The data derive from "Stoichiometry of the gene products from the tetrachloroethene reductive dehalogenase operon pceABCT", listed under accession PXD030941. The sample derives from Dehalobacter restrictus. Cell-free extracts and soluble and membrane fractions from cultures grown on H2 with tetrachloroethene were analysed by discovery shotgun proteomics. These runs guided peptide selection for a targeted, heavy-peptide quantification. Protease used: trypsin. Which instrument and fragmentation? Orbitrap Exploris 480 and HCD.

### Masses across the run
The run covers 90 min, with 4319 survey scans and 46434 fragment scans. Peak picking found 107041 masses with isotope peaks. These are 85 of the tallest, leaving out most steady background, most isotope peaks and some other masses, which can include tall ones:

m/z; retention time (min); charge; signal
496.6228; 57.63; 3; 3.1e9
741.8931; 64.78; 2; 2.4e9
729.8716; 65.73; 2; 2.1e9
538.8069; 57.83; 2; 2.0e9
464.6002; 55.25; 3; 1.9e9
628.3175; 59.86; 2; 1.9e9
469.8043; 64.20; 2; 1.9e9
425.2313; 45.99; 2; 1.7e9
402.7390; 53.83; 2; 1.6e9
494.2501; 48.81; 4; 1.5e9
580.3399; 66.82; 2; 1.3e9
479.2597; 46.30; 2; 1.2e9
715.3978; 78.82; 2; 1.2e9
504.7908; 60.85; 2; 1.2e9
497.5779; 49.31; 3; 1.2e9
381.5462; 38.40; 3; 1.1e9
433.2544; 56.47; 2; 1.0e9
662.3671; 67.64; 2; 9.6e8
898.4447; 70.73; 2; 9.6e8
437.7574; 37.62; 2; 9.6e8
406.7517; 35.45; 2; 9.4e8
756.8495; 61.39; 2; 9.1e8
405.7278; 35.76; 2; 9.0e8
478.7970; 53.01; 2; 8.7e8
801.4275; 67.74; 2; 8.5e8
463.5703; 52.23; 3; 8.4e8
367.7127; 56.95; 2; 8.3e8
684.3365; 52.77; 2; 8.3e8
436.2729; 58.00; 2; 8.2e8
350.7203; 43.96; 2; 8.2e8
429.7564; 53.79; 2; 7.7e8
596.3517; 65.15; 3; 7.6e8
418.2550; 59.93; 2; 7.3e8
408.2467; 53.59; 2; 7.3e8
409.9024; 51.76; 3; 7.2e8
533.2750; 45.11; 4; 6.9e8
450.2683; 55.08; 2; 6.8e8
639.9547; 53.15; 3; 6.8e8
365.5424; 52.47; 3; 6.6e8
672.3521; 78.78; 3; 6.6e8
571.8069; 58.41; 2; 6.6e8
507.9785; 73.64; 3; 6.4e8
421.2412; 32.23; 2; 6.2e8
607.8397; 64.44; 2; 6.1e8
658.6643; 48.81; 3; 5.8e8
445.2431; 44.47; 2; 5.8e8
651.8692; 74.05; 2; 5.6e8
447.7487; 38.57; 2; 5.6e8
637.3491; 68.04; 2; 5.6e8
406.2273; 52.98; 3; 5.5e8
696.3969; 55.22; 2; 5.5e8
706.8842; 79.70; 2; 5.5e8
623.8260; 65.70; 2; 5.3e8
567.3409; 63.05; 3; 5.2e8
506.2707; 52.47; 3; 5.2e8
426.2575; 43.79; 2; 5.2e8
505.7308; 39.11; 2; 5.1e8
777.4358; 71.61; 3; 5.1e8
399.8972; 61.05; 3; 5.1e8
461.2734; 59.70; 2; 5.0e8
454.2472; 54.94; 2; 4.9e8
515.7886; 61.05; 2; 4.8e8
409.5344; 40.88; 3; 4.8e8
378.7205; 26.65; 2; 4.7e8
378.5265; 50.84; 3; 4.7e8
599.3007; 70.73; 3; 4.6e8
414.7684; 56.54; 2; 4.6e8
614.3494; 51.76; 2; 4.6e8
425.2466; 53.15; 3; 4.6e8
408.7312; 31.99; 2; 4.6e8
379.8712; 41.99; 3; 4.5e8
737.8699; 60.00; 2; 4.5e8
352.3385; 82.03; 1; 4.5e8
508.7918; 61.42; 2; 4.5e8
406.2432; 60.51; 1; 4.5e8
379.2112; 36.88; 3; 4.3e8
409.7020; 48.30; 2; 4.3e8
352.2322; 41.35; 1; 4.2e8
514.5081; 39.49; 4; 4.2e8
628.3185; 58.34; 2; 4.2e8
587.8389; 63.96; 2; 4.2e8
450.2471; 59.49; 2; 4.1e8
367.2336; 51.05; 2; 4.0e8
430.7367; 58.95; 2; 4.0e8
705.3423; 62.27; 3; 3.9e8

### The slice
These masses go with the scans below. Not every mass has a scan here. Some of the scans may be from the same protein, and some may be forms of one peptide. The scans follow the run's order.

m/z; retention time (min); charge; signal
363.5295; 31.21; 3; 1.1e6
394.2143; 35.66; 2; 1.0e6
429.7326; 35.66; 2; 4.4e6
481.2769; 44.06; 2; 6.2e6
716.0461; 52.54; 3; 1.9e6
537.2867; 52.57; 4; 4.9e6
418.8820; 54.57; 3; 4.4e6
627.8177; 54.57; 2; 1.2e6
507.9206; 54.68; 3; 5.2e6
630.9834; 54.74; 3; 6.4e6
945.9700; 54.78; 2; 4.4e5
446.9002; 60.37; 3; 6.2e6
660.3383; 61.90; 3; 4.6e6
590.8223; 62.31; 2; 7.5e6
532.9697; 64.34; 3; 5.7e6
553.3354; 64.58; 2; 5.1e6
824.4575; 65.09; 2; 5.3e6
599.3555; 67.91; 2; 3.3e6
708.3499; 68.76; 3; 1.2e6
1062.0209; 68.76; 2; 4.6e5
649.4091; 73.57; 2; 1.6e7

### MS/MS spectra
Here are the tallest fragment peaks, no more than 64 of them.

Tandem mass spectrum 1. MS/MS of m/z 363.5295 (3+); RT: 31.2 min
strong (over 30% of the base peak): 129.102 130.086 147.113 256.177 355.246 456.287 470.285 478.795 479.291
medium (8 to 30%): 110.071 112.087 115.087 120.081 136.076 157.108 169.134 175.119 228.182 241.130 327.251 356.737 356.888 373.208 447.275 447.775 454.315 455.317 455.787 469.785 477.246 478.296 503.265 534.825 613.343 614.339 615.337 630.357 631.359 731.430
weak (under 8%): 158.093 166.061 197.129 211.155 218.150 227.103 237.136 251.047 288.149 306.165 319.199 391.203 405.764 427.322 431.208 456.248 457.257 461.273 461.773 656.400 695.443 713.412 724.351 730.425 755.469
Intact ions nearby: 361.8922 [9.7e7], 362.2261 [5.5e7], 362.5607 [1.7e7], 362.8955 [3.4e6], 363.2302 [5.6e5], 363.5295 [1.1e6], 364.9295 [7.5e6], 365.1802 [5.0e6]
Labelled peaks: 110.071: Imm-H | 120.081: Imm-F | 129.102: y1-H2O | 130.086: y1-NH3 | 147.113: y1 | 218.150: y2 | 319.199: y3 | 431.208: y7 2+ | 477.246: b4-NH3 | 724.351: y6
Peptide candidates:
1. KVHEEFTAK (0.80)
From: Aldo/keto reductase (GQ588_03510, A0A857DES9), if the peptide is right

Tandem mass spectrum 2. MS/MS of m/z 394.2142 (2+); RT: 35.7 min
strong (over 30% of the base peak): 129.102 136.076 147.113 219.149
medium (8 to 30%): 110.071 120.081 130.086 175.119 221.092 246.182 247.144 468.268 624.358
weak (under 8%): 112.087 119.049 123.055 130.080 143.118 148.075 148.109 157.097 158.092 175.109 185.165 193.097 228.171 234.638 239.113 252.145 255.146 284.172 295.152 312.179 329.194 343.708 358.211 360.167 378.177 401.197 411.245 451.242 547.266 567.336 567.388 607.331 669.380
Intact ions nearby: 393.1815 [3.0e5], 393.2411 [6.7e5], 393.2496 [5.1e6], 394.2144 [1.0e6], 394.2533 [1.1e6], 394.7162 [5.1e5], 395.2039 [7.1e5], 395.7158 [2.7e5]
Labelled peaks: 110.071: Imm-H | 112.087: Imm-R-NH3 | 136.076: Imm-Y | 158.092: y1-NH3 | 175.119: y1 | 193.097: a2 | 221.092: b2 | 234.638: y4 2+ | 284.172: y5 2+ | 295.152: y2-NH3 | 312.179: y2 | 411.245: y3 | 451.242: y4-NH3 | 468.268: y4 | 567.336: y5 | 607.331: y6-NH3 | 624.358: y6
Peptide candidates:
1. YGVGVHR (0.99)
From: N-acetyl-gamma-glutamyl-phosphate reductase (argC, A0A857DG37)

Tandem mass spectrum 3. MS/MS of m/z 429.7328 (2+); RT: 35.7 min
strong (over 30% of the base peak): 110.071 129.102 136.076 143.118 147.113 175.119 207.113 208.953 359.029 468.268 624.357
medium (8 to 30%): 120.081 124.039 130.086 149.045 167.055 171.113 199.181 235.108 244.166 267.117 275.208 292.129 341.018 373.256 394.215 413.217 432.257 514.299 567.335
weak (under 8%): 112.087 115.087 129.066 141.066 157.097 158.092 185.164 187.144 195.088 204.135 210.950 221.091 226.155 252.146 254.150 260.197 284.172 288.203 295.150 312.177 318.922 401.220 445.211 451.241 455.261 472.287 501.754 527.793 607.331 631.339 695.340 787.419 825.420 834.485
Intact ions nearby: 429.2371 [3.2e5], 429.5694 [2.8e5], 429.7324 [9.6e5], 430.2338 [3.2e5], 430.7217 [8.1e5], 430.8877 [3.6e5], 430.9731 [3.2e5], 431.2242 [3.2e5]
Relative to scan 2, this peptide measures about 71.04 Da heavier. The two peak together, so the shorter may have broken off the longer in the ion source. Shared peaks include scan 2's y1, y2, y4, y5, y5 2+ and y6. Moved by the same mass: scan 2's b2 to 292.129 (b3 here).
Labelled peaks: 110.071: Imm-H | 112.087: Imm-R-NH3 | 129.102: GV-CO internal | 136.076: Imm-Y | 157.097: GV internal | 158.092: y1-NH3 | 175.119: y1 | 207.113: a2 | 221.091: YG internal | 235.108: b2 | 284.172: y5 2+ | 292.129: b3 | 295.150: y2-NH3 | 312.177: y2 | 394.215: y7 2+ | 451.241: y4-NH3 | 468.268: y4 | 567.335: y5 | 607.331: y6-NH3 | 624.357: y6 | 787.419: y7
Peptide candidates:
1. AYGVGVHR (0.99)
From: N-acetyl-gamma-glutamyl-phosphate reductase (argC, A0A857DG37)

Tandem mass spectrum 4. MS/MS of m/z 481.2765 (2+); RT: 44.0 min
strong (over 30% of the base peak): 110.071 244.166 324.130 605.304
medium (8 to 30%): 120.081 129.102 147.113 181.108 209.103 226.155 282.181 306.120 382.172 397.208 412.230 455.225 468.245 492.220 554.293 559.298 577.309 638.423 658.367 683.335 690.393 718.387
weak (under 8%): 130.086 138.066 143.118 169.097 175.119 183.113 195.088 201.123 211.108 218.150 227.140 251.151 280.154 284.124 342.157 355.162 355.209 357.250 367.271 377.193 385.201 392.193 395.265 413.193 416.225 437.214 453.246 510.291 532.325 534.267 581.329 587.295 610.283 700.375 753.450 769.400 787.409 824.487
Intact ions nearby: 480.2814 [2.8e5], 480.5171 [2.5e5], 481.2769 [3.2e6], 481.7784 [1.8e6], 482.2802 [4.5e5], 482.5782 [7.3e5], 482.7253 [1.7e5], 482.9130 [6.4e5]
Labelled peaks: 110.071: Imm-H | 129.102: y1-H2O | 130.086: y1-NH3 | 147.113: y1 | 169.097: PA internal | 181.108: a2 | 209.103: b2 | 226.155: y2-H2O | 227.140: y2-NH3 | 244.166: y2 | 282.181: PAL internal | 284.124: ADP internal | 306.120: b3-H2O | 324.130: b3 | 355.162: ADPA internal | 357.250: y3 | 395.265: PALL internal | 397.208: DPAL internal | 492.220: b5 | 577.309: a6 | 587.295: b6-H2O | 605.304: b6 | 638.423: y6 | 690.393: a7 | 700.375: b7-H2O | 718.387: b7 | 753.450: y7 | 824.487: y8
Peptide candidates:
1. HADPALLPK (0.99)
From: N-acetyl-gamma-glutamyl-phosphate reductase (argC, A0A857DG37)

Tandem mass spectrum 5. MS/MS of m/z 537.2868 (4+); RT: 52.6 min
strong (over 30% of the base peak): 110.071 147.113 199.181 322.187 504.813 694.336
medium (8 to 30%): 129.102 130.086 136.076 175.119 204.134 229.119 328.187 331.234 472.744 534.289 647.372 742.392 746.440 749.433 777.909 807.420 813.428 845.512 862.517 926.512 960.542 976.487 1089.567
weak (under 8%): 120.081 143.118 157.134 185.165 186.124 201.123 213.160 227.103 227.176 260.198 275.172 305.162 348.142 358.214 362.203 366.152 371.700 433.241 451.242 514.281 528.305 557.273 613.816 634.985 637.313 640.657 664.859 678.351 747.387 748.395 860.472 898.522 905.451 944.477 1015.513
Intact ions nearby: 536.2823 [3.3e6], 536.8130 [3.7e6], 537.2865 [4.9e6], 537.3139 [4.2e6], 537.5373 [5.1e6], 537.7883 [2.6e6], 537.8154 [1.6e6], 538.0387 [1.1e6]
Labelled peaks: 110.071: Imm-H | 129.102: y1-H2O | 130.086: y1-NH3 | 147.113: y1 | 186.124: y2-H2O | 199.181: a2 | 204.134: y2 | 227.176: b2 | 275.172: y3 | 322.187: LAH internal | 362.203: y4 | 366.152: NNH internal | 472.744: y10 2+ | 637.313: y7 | 640.657: y19 3+ | 664.859: y14 2+ | 678.351: y20 3+ | 694.336: y8 | 777.909: y16 2+ | 807.420: y9 | 944.477: y10 | 1015.513: y11
Peptide candidates:
1. LLNNHPEVTLAHLGSSTSAGK (0.99)
From: N-acetyl-gamma-glutamyl-phosphate reductase (argC, A0A857DG37)
Probable second peptide in the scan: RLPM[Oxidation]LDAIK [z=2] - 260.198: y2 | 331.234: y3 | 514.281: b4 | 742.392: b6 | 813.428: b7 | 926.512: b8

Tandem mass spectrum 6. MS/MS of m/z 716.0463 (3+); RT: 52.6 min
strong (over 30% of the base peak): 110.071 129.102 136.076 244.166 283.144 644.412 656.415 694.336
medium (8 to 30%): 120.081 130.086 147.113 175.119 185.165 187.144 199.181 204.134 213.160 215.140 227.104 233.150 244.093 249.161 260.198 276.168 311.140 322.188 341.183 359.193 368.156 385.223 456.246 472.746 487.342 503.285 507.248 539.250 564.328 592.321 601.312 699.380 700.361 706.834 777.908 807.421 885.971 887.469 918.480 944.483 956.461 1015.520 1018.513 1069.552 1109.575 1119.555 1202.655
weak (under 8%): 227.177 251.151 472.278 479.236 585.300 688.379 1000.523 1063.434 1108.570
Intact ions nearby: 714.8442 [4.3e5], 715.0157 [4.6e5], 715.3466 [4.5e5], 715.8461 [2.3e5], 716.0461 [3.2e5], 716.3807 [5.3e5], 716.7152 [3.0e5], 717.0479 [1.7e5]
Same neutral mass as scan 5, at another charge and at about the same time. Shared peaks include that scan's y1, y2, y8, y9, y10, y10 2+, y11 and y16 2+.
Labelled peaks: 110.071: Imm-H | 129.102: y1-H2O | 130.086: y1-NH3 | 147.113: y1 | 199.181: a2 | 204.134: y2 | 227.177: b2 | 322.188: LAH internal | 472.746: y10 2+ | 479.236: LNNH internal | 564.328: a5 | 592.321: b5 | 694.336: y8 | 777.908: y16 2+ | 807.421: y9 | 944.483: y10 | 1000.523: b20 2+ | 1015.520: y11 | 1202.655: b11
Peptide candidates:
1. LLNNHPEVTLAHLGSSTSAGK (0.90)
From: N-acetyl-gamma-glutamyl-phosphate reductase (argC, A0A857DG37)

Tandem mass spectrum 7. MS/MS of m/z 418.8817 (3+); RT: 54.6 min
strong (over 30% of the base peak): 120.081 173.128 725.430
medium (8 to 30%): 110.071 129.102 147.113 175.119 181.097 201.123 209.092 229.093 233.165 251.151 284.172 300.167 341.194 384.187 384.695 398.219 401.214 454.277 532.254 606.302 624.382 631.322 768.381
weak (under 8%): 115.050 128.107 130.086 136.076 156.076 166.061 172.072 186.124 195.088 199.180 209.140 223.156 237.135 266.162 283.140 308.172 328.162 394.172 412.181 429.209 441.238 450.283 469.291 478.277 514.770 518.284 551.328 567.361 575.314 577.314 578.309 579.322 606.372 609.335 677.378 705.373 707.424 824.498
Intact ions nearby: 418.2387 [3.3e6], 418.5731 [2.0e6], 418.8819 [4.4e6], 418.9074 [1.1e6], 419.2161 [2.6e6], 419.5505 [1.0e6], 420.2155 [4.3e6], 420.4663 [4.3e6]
Labelled peaks: 110.071: Imm-H | 120.081: Imm-F | 175.119: y1 | 209.092: b2-H2O | 384.187: y3-NH3 | 384.695: y6 2+ | 398.219: FIH internal | 401.214: y3 | 441.238: y7 2+ | 514.770: y8 2+ | 532.254: y4 | 606.302: b5-H2O | 631.322: y5 | 705.373: b6-H2O | 768.381: y6
Peptide candidates:
1. EPFIHVMPER (0.99)
From: N-acetyl-gamma-glutamyl-phosphate reductase (argC, A0A857DG37)

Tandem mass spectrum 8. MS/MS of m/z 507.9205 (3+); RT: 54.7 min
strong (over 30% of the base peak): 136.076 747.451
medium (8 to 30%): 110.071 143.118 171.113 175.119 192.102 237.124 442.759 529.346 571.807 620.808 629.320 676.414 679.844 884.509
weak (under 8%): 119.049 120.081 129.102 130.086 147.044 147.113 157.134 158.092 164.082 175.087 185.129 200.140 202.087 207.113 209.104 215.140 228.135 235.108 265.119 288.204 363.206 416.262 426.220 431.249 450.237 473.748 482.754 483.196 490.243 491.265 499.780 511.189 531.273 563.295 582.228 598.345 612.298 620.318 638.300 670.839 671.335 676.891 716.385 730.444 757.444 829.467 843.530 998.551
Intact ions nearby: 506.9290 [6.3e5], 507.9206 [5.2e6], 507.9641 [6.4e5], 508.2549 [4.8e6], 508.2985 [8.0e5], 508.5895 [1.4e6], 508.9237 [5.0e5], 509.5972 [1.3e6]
Labelled peaks: 110.071: Imm-H | 120.081: Imm-F | 136.076: Imm-Y | 158.092: y1-NH3 | 175.119: y1 | 209.104: HA internal | 237.124: a2 | 265.119: b2 | 288.204: y2 | 416.262: y3 | 442.759: y7 2+ | 491.265: y8-NH3 2+ | 499.780: y8 2+ | 529.346: y4 | 563.295: y10-NH3 2+ | 571.807: y10 2+ | 620.318: y11-H2O 2+ | 620.808: y11-NH3 2+ | 629.320: y11 2+ | 670.839: y12-H2O 2+ | 671.335: y12-NH3 2+ | 676.414: y5 | 679.844: y12 2+ | 747.451: y6 | 884.509: y7 | 998.551: y8
Peptide candidates:
1. YTN[Deamidated]GSNHAFLQLR (0.90)
From: N-acetyl-gamma-glutamyl-phosphate reductase (argC, A0A857DG37)

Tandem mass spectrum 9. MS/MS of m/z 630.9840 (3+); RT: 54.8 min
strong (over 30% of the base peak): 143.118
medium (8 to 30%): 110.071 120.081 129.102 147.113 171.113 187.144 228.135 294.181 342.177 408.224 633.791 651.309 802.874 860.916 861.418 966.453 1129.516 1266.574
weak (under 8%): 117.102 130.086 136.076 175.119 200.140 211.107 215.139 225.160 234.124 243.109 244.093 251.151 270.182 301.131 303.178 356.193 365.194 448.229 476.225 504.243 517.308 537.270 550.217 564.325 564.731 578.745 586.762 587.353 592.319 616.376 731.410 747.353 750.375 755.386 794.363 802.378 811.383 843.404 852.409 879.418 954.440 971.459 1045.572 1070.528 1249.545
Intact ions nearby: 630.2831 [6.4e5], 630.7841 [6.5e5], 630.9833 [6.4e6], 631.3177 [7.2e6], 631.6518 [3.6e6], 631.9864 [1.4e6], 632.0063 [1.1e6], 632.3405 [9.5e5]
Labelled peaks: 110.071: Imm-H | 120.081: Imm-F | 129.102: y1-H2O | 130.086: y1-NH3 | 136.076: Imm-Y | 143.118: a2 | 147.113: y1 | 171.113: b2 | 200.140: VQ-CO internal | 228.135: VQ internal | 243.109: QN internal | 244.093: NE internal | 251.151: LH internal | 270.182: b3 | 294.181: y2 | 301.131: HY internal | 342.177: VQN internal | 356.193: QNL internal | 365.194: NLH internal | 408.224: y3 | 537.270: y4 | 633.791: y10 2+ | 651.309: y5 | 747.353: y12 2+ | 750.375: y6 | 802.378: y13-H2O 2+ | 802.874: y13-NH3 2+ | 811.383: y13 2+ | 852.409: y14-NH3 2+ | 860.916: y14 2+ | 861.418: y7-H2O | 879.418: y7 | 966.453: y8 | 1129.516: y9 | 1249.545: y10-NH3 | 1266.574: y10
Peptide candidates:
1. GIVQNLHYSEVNENFK (0.99)
From: N-acetyl-gamma-glutamyl-phosphate reductase (argC, A0A857DG37)

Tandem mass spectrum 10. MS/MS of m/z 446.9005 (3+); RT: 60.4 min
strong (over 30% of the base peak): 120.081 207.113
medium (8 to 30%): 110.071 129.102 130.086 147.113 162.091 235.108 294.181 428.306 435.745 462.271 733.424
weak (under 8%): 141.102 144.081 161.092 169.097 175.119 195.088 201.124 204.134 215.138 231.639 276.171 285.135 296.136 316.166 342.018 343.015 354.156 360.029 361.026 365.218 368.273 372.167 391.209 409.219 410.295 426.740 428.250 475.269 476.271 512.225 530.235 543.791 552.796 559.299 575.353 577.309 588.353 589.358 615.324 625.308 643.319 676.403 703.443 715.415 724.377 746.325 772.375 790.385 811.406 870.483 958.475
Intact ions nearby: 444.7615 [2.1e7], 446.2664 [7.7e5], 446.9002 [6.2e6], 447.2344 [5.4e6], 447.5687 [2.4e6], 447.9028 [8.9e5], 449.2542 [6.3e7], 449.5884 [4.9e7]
Labelled peaks: 110.071: Imm-H | 120.081: Imm-F | 129.102: y1-H2O | 130.086: y1-NH3 | 141.102: PA-CO internal | 147.113: y1 | 169.097: PA internal | 195.088: HG internal | 207.113: a2 | 215.138: TL internal | 231.639: y4 2+ | 235.108: b2 | 276.171: y2-H2O | 285.135: FH internal | 294.181: y2 | 296.136: HGT internal | 316.166: PAF internal | 354.156: SFH-H2O internal | 365.218: y3 | 372.167: SFH internal | 409.219: HGTL internal | 426.740: y8-H2O 2+ | 435.745: y8 2+ | 462.271: y4 | 543.791: y10-H2O 2+ | 552.796: y10 2+ | 575.353: y5 | 676.403: y6 | 715.415: y7-H2O | 733.424: y7 | 746.325: b7-H2O | 870.483: y8
Peptide candidates:
1. SFSFHGTLPAFK (0.99)
From: Aldo/keto reductase (GQ588_03510, A0A857DES9)

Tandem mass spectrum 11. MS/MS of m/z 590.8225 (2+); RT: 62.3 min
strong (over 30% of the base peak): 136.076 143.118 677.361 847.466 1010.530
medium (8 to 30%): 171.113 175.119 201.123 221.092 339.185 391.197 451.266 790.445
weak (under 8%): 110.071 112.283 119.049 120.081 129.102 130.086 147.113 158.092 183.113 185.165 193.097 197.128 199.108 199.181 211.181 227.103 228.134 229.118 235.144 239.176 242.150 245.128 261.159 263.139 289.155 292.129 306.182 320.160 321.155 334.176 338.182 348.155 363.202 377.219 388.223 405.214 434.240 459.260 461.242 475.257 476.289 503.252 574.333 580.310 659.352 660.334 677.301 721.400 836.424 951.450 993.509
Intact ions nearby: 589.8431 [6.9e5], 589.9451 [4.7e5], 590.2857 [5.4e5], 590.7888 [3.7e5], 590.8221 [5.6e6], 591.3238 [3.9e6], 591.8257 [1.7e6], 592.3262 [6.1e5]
Labelled peaks: 136.076: Imm-Y | 143.118: a2 | 158.092: y1-NH3 | 171.113: b2 | 175.119: y1 | 193.097: YG-CO internal | 199.108: PE-CO internal | 221.092: YG internal | 227.103: PE internal | 235.144: VY-CO internal | 263.139: VY internal | 306.182: a3 | 320.160: VYG internal | 321.155: y2-NH3 | 334.176: b3 | 338.182: y2 | 339.185: y5 2+ | 363.202: a4 | 391.197: b4 | 434.240: y3-NH3 | 451.266: y3 | 503.252: PELY internal | 580.310: y4 | 659.352: y5-H2O | 660.334: y5-NH3 | 677.361: y5 | 790.445: y6 | 847.466: y7 | 993.509: y8-NH3 | 1010.530: y8
Peptide candidates:
1. AVYGLPELYR (0.99)
From: N-acetyl-gamma-glutamyl-phosphate reductase (argC, A0A857DG37)

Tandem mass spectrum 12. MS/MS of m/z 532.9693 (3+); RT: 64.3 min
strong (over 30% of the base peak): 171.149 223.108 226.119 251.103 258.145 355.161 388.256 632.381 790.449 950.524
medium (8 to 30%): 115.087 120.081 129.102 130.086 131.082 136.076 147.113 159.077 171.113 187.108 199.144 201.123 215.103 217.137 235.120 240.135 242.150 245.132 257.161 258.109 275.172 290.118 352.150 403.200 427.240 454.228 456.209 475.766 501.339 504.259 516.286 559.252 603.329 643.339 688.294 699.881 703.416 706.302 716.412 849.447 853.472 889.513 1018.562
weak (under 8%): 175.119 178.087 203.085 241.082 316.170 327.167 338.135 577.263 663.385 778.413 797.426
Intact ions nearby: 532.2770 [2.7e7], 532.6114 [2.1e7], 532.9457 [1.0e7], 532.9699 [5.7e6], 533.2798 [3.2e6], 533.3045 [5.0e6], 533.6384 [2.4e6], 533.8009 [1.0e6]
Labelled peaks: 120.081: Imm-F | 171.149: a2 | 175.119: y1 | 199.144: b2 | 427.240: y7 2+ | 475.766: y8 2+ | 504.259: y4 | 603.329: y5 | 643.339: y11 2+ | 699.881: y12 2+ | 716.412: y6 | 853.472: y7 | 950.524: y8
Peptide candidates:
1. VVISFTPHLVPMTR (0.99)
From: N-acetyl-gamma-glutamyl-phosphate reductase (argC, A0A857DG37)
Probable second peptide in the scan: SYTPQEVSAMILQK [z=3] - 147.113: y1 | 251.103: b2 | 275.172: y2 | 352.150: b3 | 388.256: y3 | 501.339: y4 | 577.263: b5 | 632.381: y5 | 703.416: y6 | 706.302: b6 | 790.449: y7 | 889.513: y8 | 1018.562: y9

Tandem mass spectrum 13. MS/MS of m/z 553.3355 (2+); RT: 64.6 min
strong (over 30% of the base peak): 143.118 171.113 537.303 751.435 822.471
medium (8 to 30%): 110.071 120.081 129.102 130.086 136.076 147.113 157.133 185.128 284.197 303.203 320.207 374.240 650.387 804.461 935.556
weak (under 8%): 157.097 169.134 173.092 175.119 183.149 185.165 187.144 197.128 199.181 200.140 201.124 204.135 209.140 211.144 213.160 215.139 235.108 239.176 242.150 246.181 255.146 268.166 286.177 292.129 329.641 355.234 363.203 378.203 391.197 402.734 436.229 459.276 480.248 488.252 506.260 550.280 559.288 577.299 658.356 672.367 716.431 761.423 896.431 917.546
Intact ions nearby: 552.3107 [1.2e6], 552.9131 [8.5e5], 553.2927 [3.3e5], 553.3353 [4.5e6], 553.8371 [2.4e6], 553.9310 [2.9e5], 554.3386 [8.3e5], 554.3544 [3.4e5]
Labelled peaks: 129.102: y1-H2O | 130.086: y1-NH3 | 136.076: Imm-Y | 143.118: a2 | 147.113: y1 | 157.097: GV internal | 157.133: LA-CO internal | 171.113: b2 | 173.092: AT internal | 185.128: LA internal | 187.144: TI-CO internal | 197.128: TI-H2O internal | 215.139: TI internal | 235.108: YA internal | 246.181: y2 | 284.197: b3 | 286.177: y3-NH3 | 292.129: YAG internal | 303.203: y3 | 355.234: b4 | 374.240: y4 | 378.203: TIY internal | 391.197: YAGV internal | 402.734: y8-H2O 2+ | 459.276: y9-H2O 2+ | 537.303: y5 | 650.387: y6 | 751.435: y7 | 804.461: y8-H2O | 822.471: y8 | 917.546: y9-H2O | 935.556: y9
Peptide candidates:
1. GILATIYAGVK (0.99)
From: N-acetyl-gamma-glutamyl-phosphate reductase (argC, A0A857DG37)

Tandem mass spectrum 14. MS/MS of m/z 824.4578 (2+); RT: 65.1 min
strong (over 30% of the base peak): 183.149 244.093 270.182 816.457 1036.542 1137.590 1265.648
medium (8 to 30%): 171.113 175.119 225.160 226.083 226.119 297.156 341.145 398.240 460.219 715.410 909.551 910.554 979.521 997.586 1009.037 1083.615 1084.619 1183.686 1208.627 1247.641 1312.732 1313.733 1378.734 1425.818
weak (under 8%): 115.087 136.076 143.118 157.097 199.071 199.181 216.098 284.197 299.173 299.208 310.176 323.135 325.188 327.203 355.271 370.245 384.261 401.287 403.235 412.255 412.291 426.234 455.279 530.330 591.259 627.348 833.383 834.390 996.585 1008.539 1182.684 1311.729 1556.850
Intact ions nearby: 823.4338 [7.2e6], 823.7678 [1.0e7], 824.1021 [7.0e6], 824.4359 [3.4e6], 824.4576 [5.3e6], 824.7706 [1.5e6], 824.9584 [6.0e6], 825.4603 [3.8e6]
Labelled peaks: 136.076: Imm-Y | 143.118: GI-CO internal | 157.097: b2 | 171.113: GI internal | 175.119: y1 | 270.182: b3 | 284.197: GIL internal | 384.261: y3-NH3 | 401.287: y3 | 530.330: y4 | 715.410: y6 | 816.457: y7 | 979.521: y8 | 1036.542: y9 | 1137.590: y10 | 1208.627: y11 | 1265.648: y12 | 1378.734: y13
Peptide candidates:
1. VGILGATGYTGQELLR (0.99)
From: N-acetyl-gamma-glutamyl-phosphate reductase (argC, A0A857DG37)
Probable second peptide in the scan: ENPIPQAYMLEVSSPGIERPLK [z=3] - 244.093: b2 | 341.145: b3 | 909.551: y8 | 996.585: y9 | 1083.615: y10 | 1182.684: y11 | 1311.729: y12

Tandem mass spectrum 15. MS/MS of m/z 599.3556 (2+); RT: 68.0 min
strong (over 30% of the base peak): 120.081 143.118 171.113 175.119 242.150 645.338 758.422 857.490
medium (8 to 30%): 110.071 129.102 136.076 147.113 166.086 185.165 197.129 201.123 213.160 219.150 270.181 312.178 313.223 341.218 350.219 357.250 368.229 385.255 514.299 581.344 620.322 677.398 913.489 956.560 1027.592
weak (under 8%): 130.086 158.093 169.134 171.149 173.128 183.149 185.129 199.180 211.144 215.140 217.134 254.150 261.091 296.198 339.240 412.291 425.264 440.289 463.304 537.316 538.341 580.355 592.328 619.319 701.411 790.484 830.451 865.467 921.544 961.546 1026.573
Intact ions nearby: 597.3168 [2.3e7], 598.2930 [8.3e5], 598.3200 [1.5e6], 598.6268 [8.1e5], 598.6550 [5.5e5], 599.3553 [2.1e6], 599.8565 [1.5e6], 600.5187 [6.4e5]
Labelled peaks: 143.118: a2 | 158.093: y1-NH3 | 171.113: b2 | 175.119: y1 | 183.149: PL-CO internal | 185.129: LA internal | 185.165: VI-CO internal | 211.144: PL internal | 213.160: VI internal | 242.150: b3 | 261.091: ME internal | 270.181: AVV internal | 313.223: a4 | 341.218: b4 | 368.229: y3-NH3 | 385.255: y3 | 412.291: a5 | 440.289: b5 | 514.299: y4 | 645.338: y5 | 758.422: y6 | 857.490: y7 | 956.560: y8 | 1027.592: y9
Peptide candidates:
1. GLAVVIMEPLR (0.99)
From: Aldo/keto reductase (GQ588_03510, A0A857DES9)

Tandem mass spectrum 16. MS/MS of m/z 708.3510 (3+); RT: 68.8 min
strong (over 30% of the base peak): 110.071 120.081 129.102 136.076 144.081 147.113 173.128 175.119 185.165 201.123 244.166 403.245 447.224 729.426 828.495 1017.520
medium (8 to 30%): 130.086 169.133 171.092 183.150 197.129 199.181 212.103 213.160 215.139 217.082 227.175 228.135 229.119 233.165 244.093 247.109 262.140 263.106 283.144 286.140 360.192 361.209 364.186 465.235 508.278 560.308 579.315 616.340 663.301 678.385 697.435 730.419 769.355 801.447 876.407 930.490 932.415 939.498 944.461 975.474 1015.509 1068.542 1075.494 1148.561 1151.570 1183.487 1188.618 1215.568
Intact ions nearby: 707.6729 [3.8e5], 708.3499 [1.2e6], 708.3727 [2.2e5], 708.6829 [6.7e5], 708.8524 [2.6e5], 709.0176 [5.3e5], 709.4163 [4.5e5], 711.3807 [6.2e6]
Labelled peaks: 120.081: Imm-F | 129.102: y1-H2O | 130.086: y1-NH3 | 147.113: y1 | 233.165: a2 | 244.166: y4 2+ | 663.301: b6 | 801.447: y7 | 876.407: b8 | 930.490: y8 | 975.474: b9 | 1017.520: y9 | 1148.561: y10
Peptide candidates:
1. IFDESAVNVMSEADQNLIK (0.98)
From: Aldo/keto reductase (GQ588_03510, A0A857DES9)

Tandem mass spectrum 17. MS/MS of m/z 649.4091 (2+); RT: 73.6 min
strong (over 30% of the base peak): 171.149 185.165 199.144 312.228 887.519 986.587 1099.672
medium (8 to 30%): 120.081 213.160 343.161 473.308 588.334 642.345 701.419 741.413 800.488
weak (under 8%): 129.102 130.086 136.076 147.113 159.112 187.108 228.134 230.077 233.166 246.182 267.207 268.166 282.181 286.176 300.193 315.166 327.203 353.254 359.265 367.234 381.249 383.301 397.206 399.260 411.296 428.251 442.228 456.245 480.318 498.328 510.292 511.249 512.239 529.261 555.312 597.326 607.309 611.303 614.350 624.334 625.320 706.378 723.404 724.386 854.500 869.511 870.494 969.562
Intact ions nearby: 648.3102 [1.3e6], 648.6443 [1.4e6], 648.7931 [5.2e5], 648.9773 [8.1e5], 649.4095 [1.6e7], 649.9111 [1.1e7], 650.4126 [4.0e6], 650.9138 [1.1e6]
Labelled peaks: 129.102: y1-H2O | 130.086: y1-NH3 | 147.113: y1 | 159.112: VS-CO internal | 171.149: a2 | 185.165: VL-CO internal | 187.108: VS internal | 199.144: b2 | 213.160: VL internal | 228.134: NL internal | 230.077: DN internal | 246.182: y2 | 268.166: VSV-H2O internal | 282.181: LVS-H2O internal | 286.176: VSV internal | 300.193: LVS internal | 312.228: b3 | 327.203: NLV internal | 343.161: IDN internal | 359.265: y3 | 383.301: a4 | 399.260: VLVS internal | 411.296: b4 | 442.228: VIDN internal | 456.245: IDNL internal | 473.308: y4 | 480.318: b5-H2O | 498.328: b5 | 588.334: y5 | 701.419: y6 | 800.488: y7 | 869.511: y8-H2O | 870.494: y8-NH3 | 887.519: y8 | 969.562: y9-NH3 | 986.587: y9 | 1099.672: y10
Peptide candidates:
1. VVLVSVIDNLVK (0.99)
From: N-acetyl-gamma-glutamyl-phosphate reductase (argC, A0A857DG37)

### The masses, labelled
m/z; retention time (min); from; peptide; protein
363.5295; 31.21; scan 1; KVHEEFTAK (uncertain); Aldo/keto reductase (A0A857DES9), if the peptide is right
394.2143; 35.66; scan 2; YGVGVHR; argC
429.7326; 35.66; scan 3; AYGVGVHR; argC
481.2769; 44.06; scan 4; HADPALLPK; argC
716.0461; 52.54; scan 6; LLNNHPEVTLAHLGSSTSAGK; argC
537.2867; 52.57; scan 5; LLNNHPEVTLAHLGSSTSAGK; argC
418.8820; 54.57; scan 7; EPFIHVMPER; argC
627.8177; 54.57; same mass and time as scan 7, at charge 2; EPFIHVMPER; argC
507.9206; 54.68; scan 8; YTN[Deamidated]GSNHAFLQLR; argC
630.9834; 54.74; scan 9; GIVQNLHYSEVNENFK; argC
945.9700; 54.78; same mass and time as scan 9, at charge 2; GIVQNLHYSEVNENFK; argC
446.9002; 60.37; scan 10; SFSFHGTLPAFK; Aldo/keto reductase (A0A857DES9)
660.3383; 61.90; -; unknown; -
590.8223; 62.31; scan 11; AVYGLPELYR; argC
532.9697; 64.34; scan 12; VVISFTPHLVPMTR; argC
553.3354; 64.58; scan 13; GILATIYAGVK; argC
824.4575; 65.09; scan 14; VGILGATGYTGQELLR; argC
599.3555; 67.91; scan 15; GLAVVIMEPLR; Aldo/keto reductase (A0A857DES9)
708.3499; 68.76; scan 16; IFDESAVNVMSEADQNLIK; Aldo/keto reductase (A0A857DES9)
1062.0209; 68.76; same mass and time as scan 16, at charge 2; IFDESAVNVMSEADQNLIK; Aldo/keto reductase (A0A857DES9)
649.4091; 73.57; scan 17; VVLVSVIDNLVK; argC

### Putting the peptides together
- Scans 2, 3, 4, 5, 6, 7, 8, 9, 11, 12, 13, 14 and 17: 12 peptides of N-acetyl-gamma-glutamyl-phosphate reductase (argC, A0A857DG37). These scans cover residues 4-40, 114-132, 183-206, 223-247, 266-275, 282-294 and 302-313 of its 342 residues.
- Scans 10, 15 and 16: 3 peptides of Aldo/keto reductase (GQ588_03510, A0A857DES9). These scans cover residues 141-152, 188-198 and 256-274 of its 376 residues. Scan 1 may belong here too.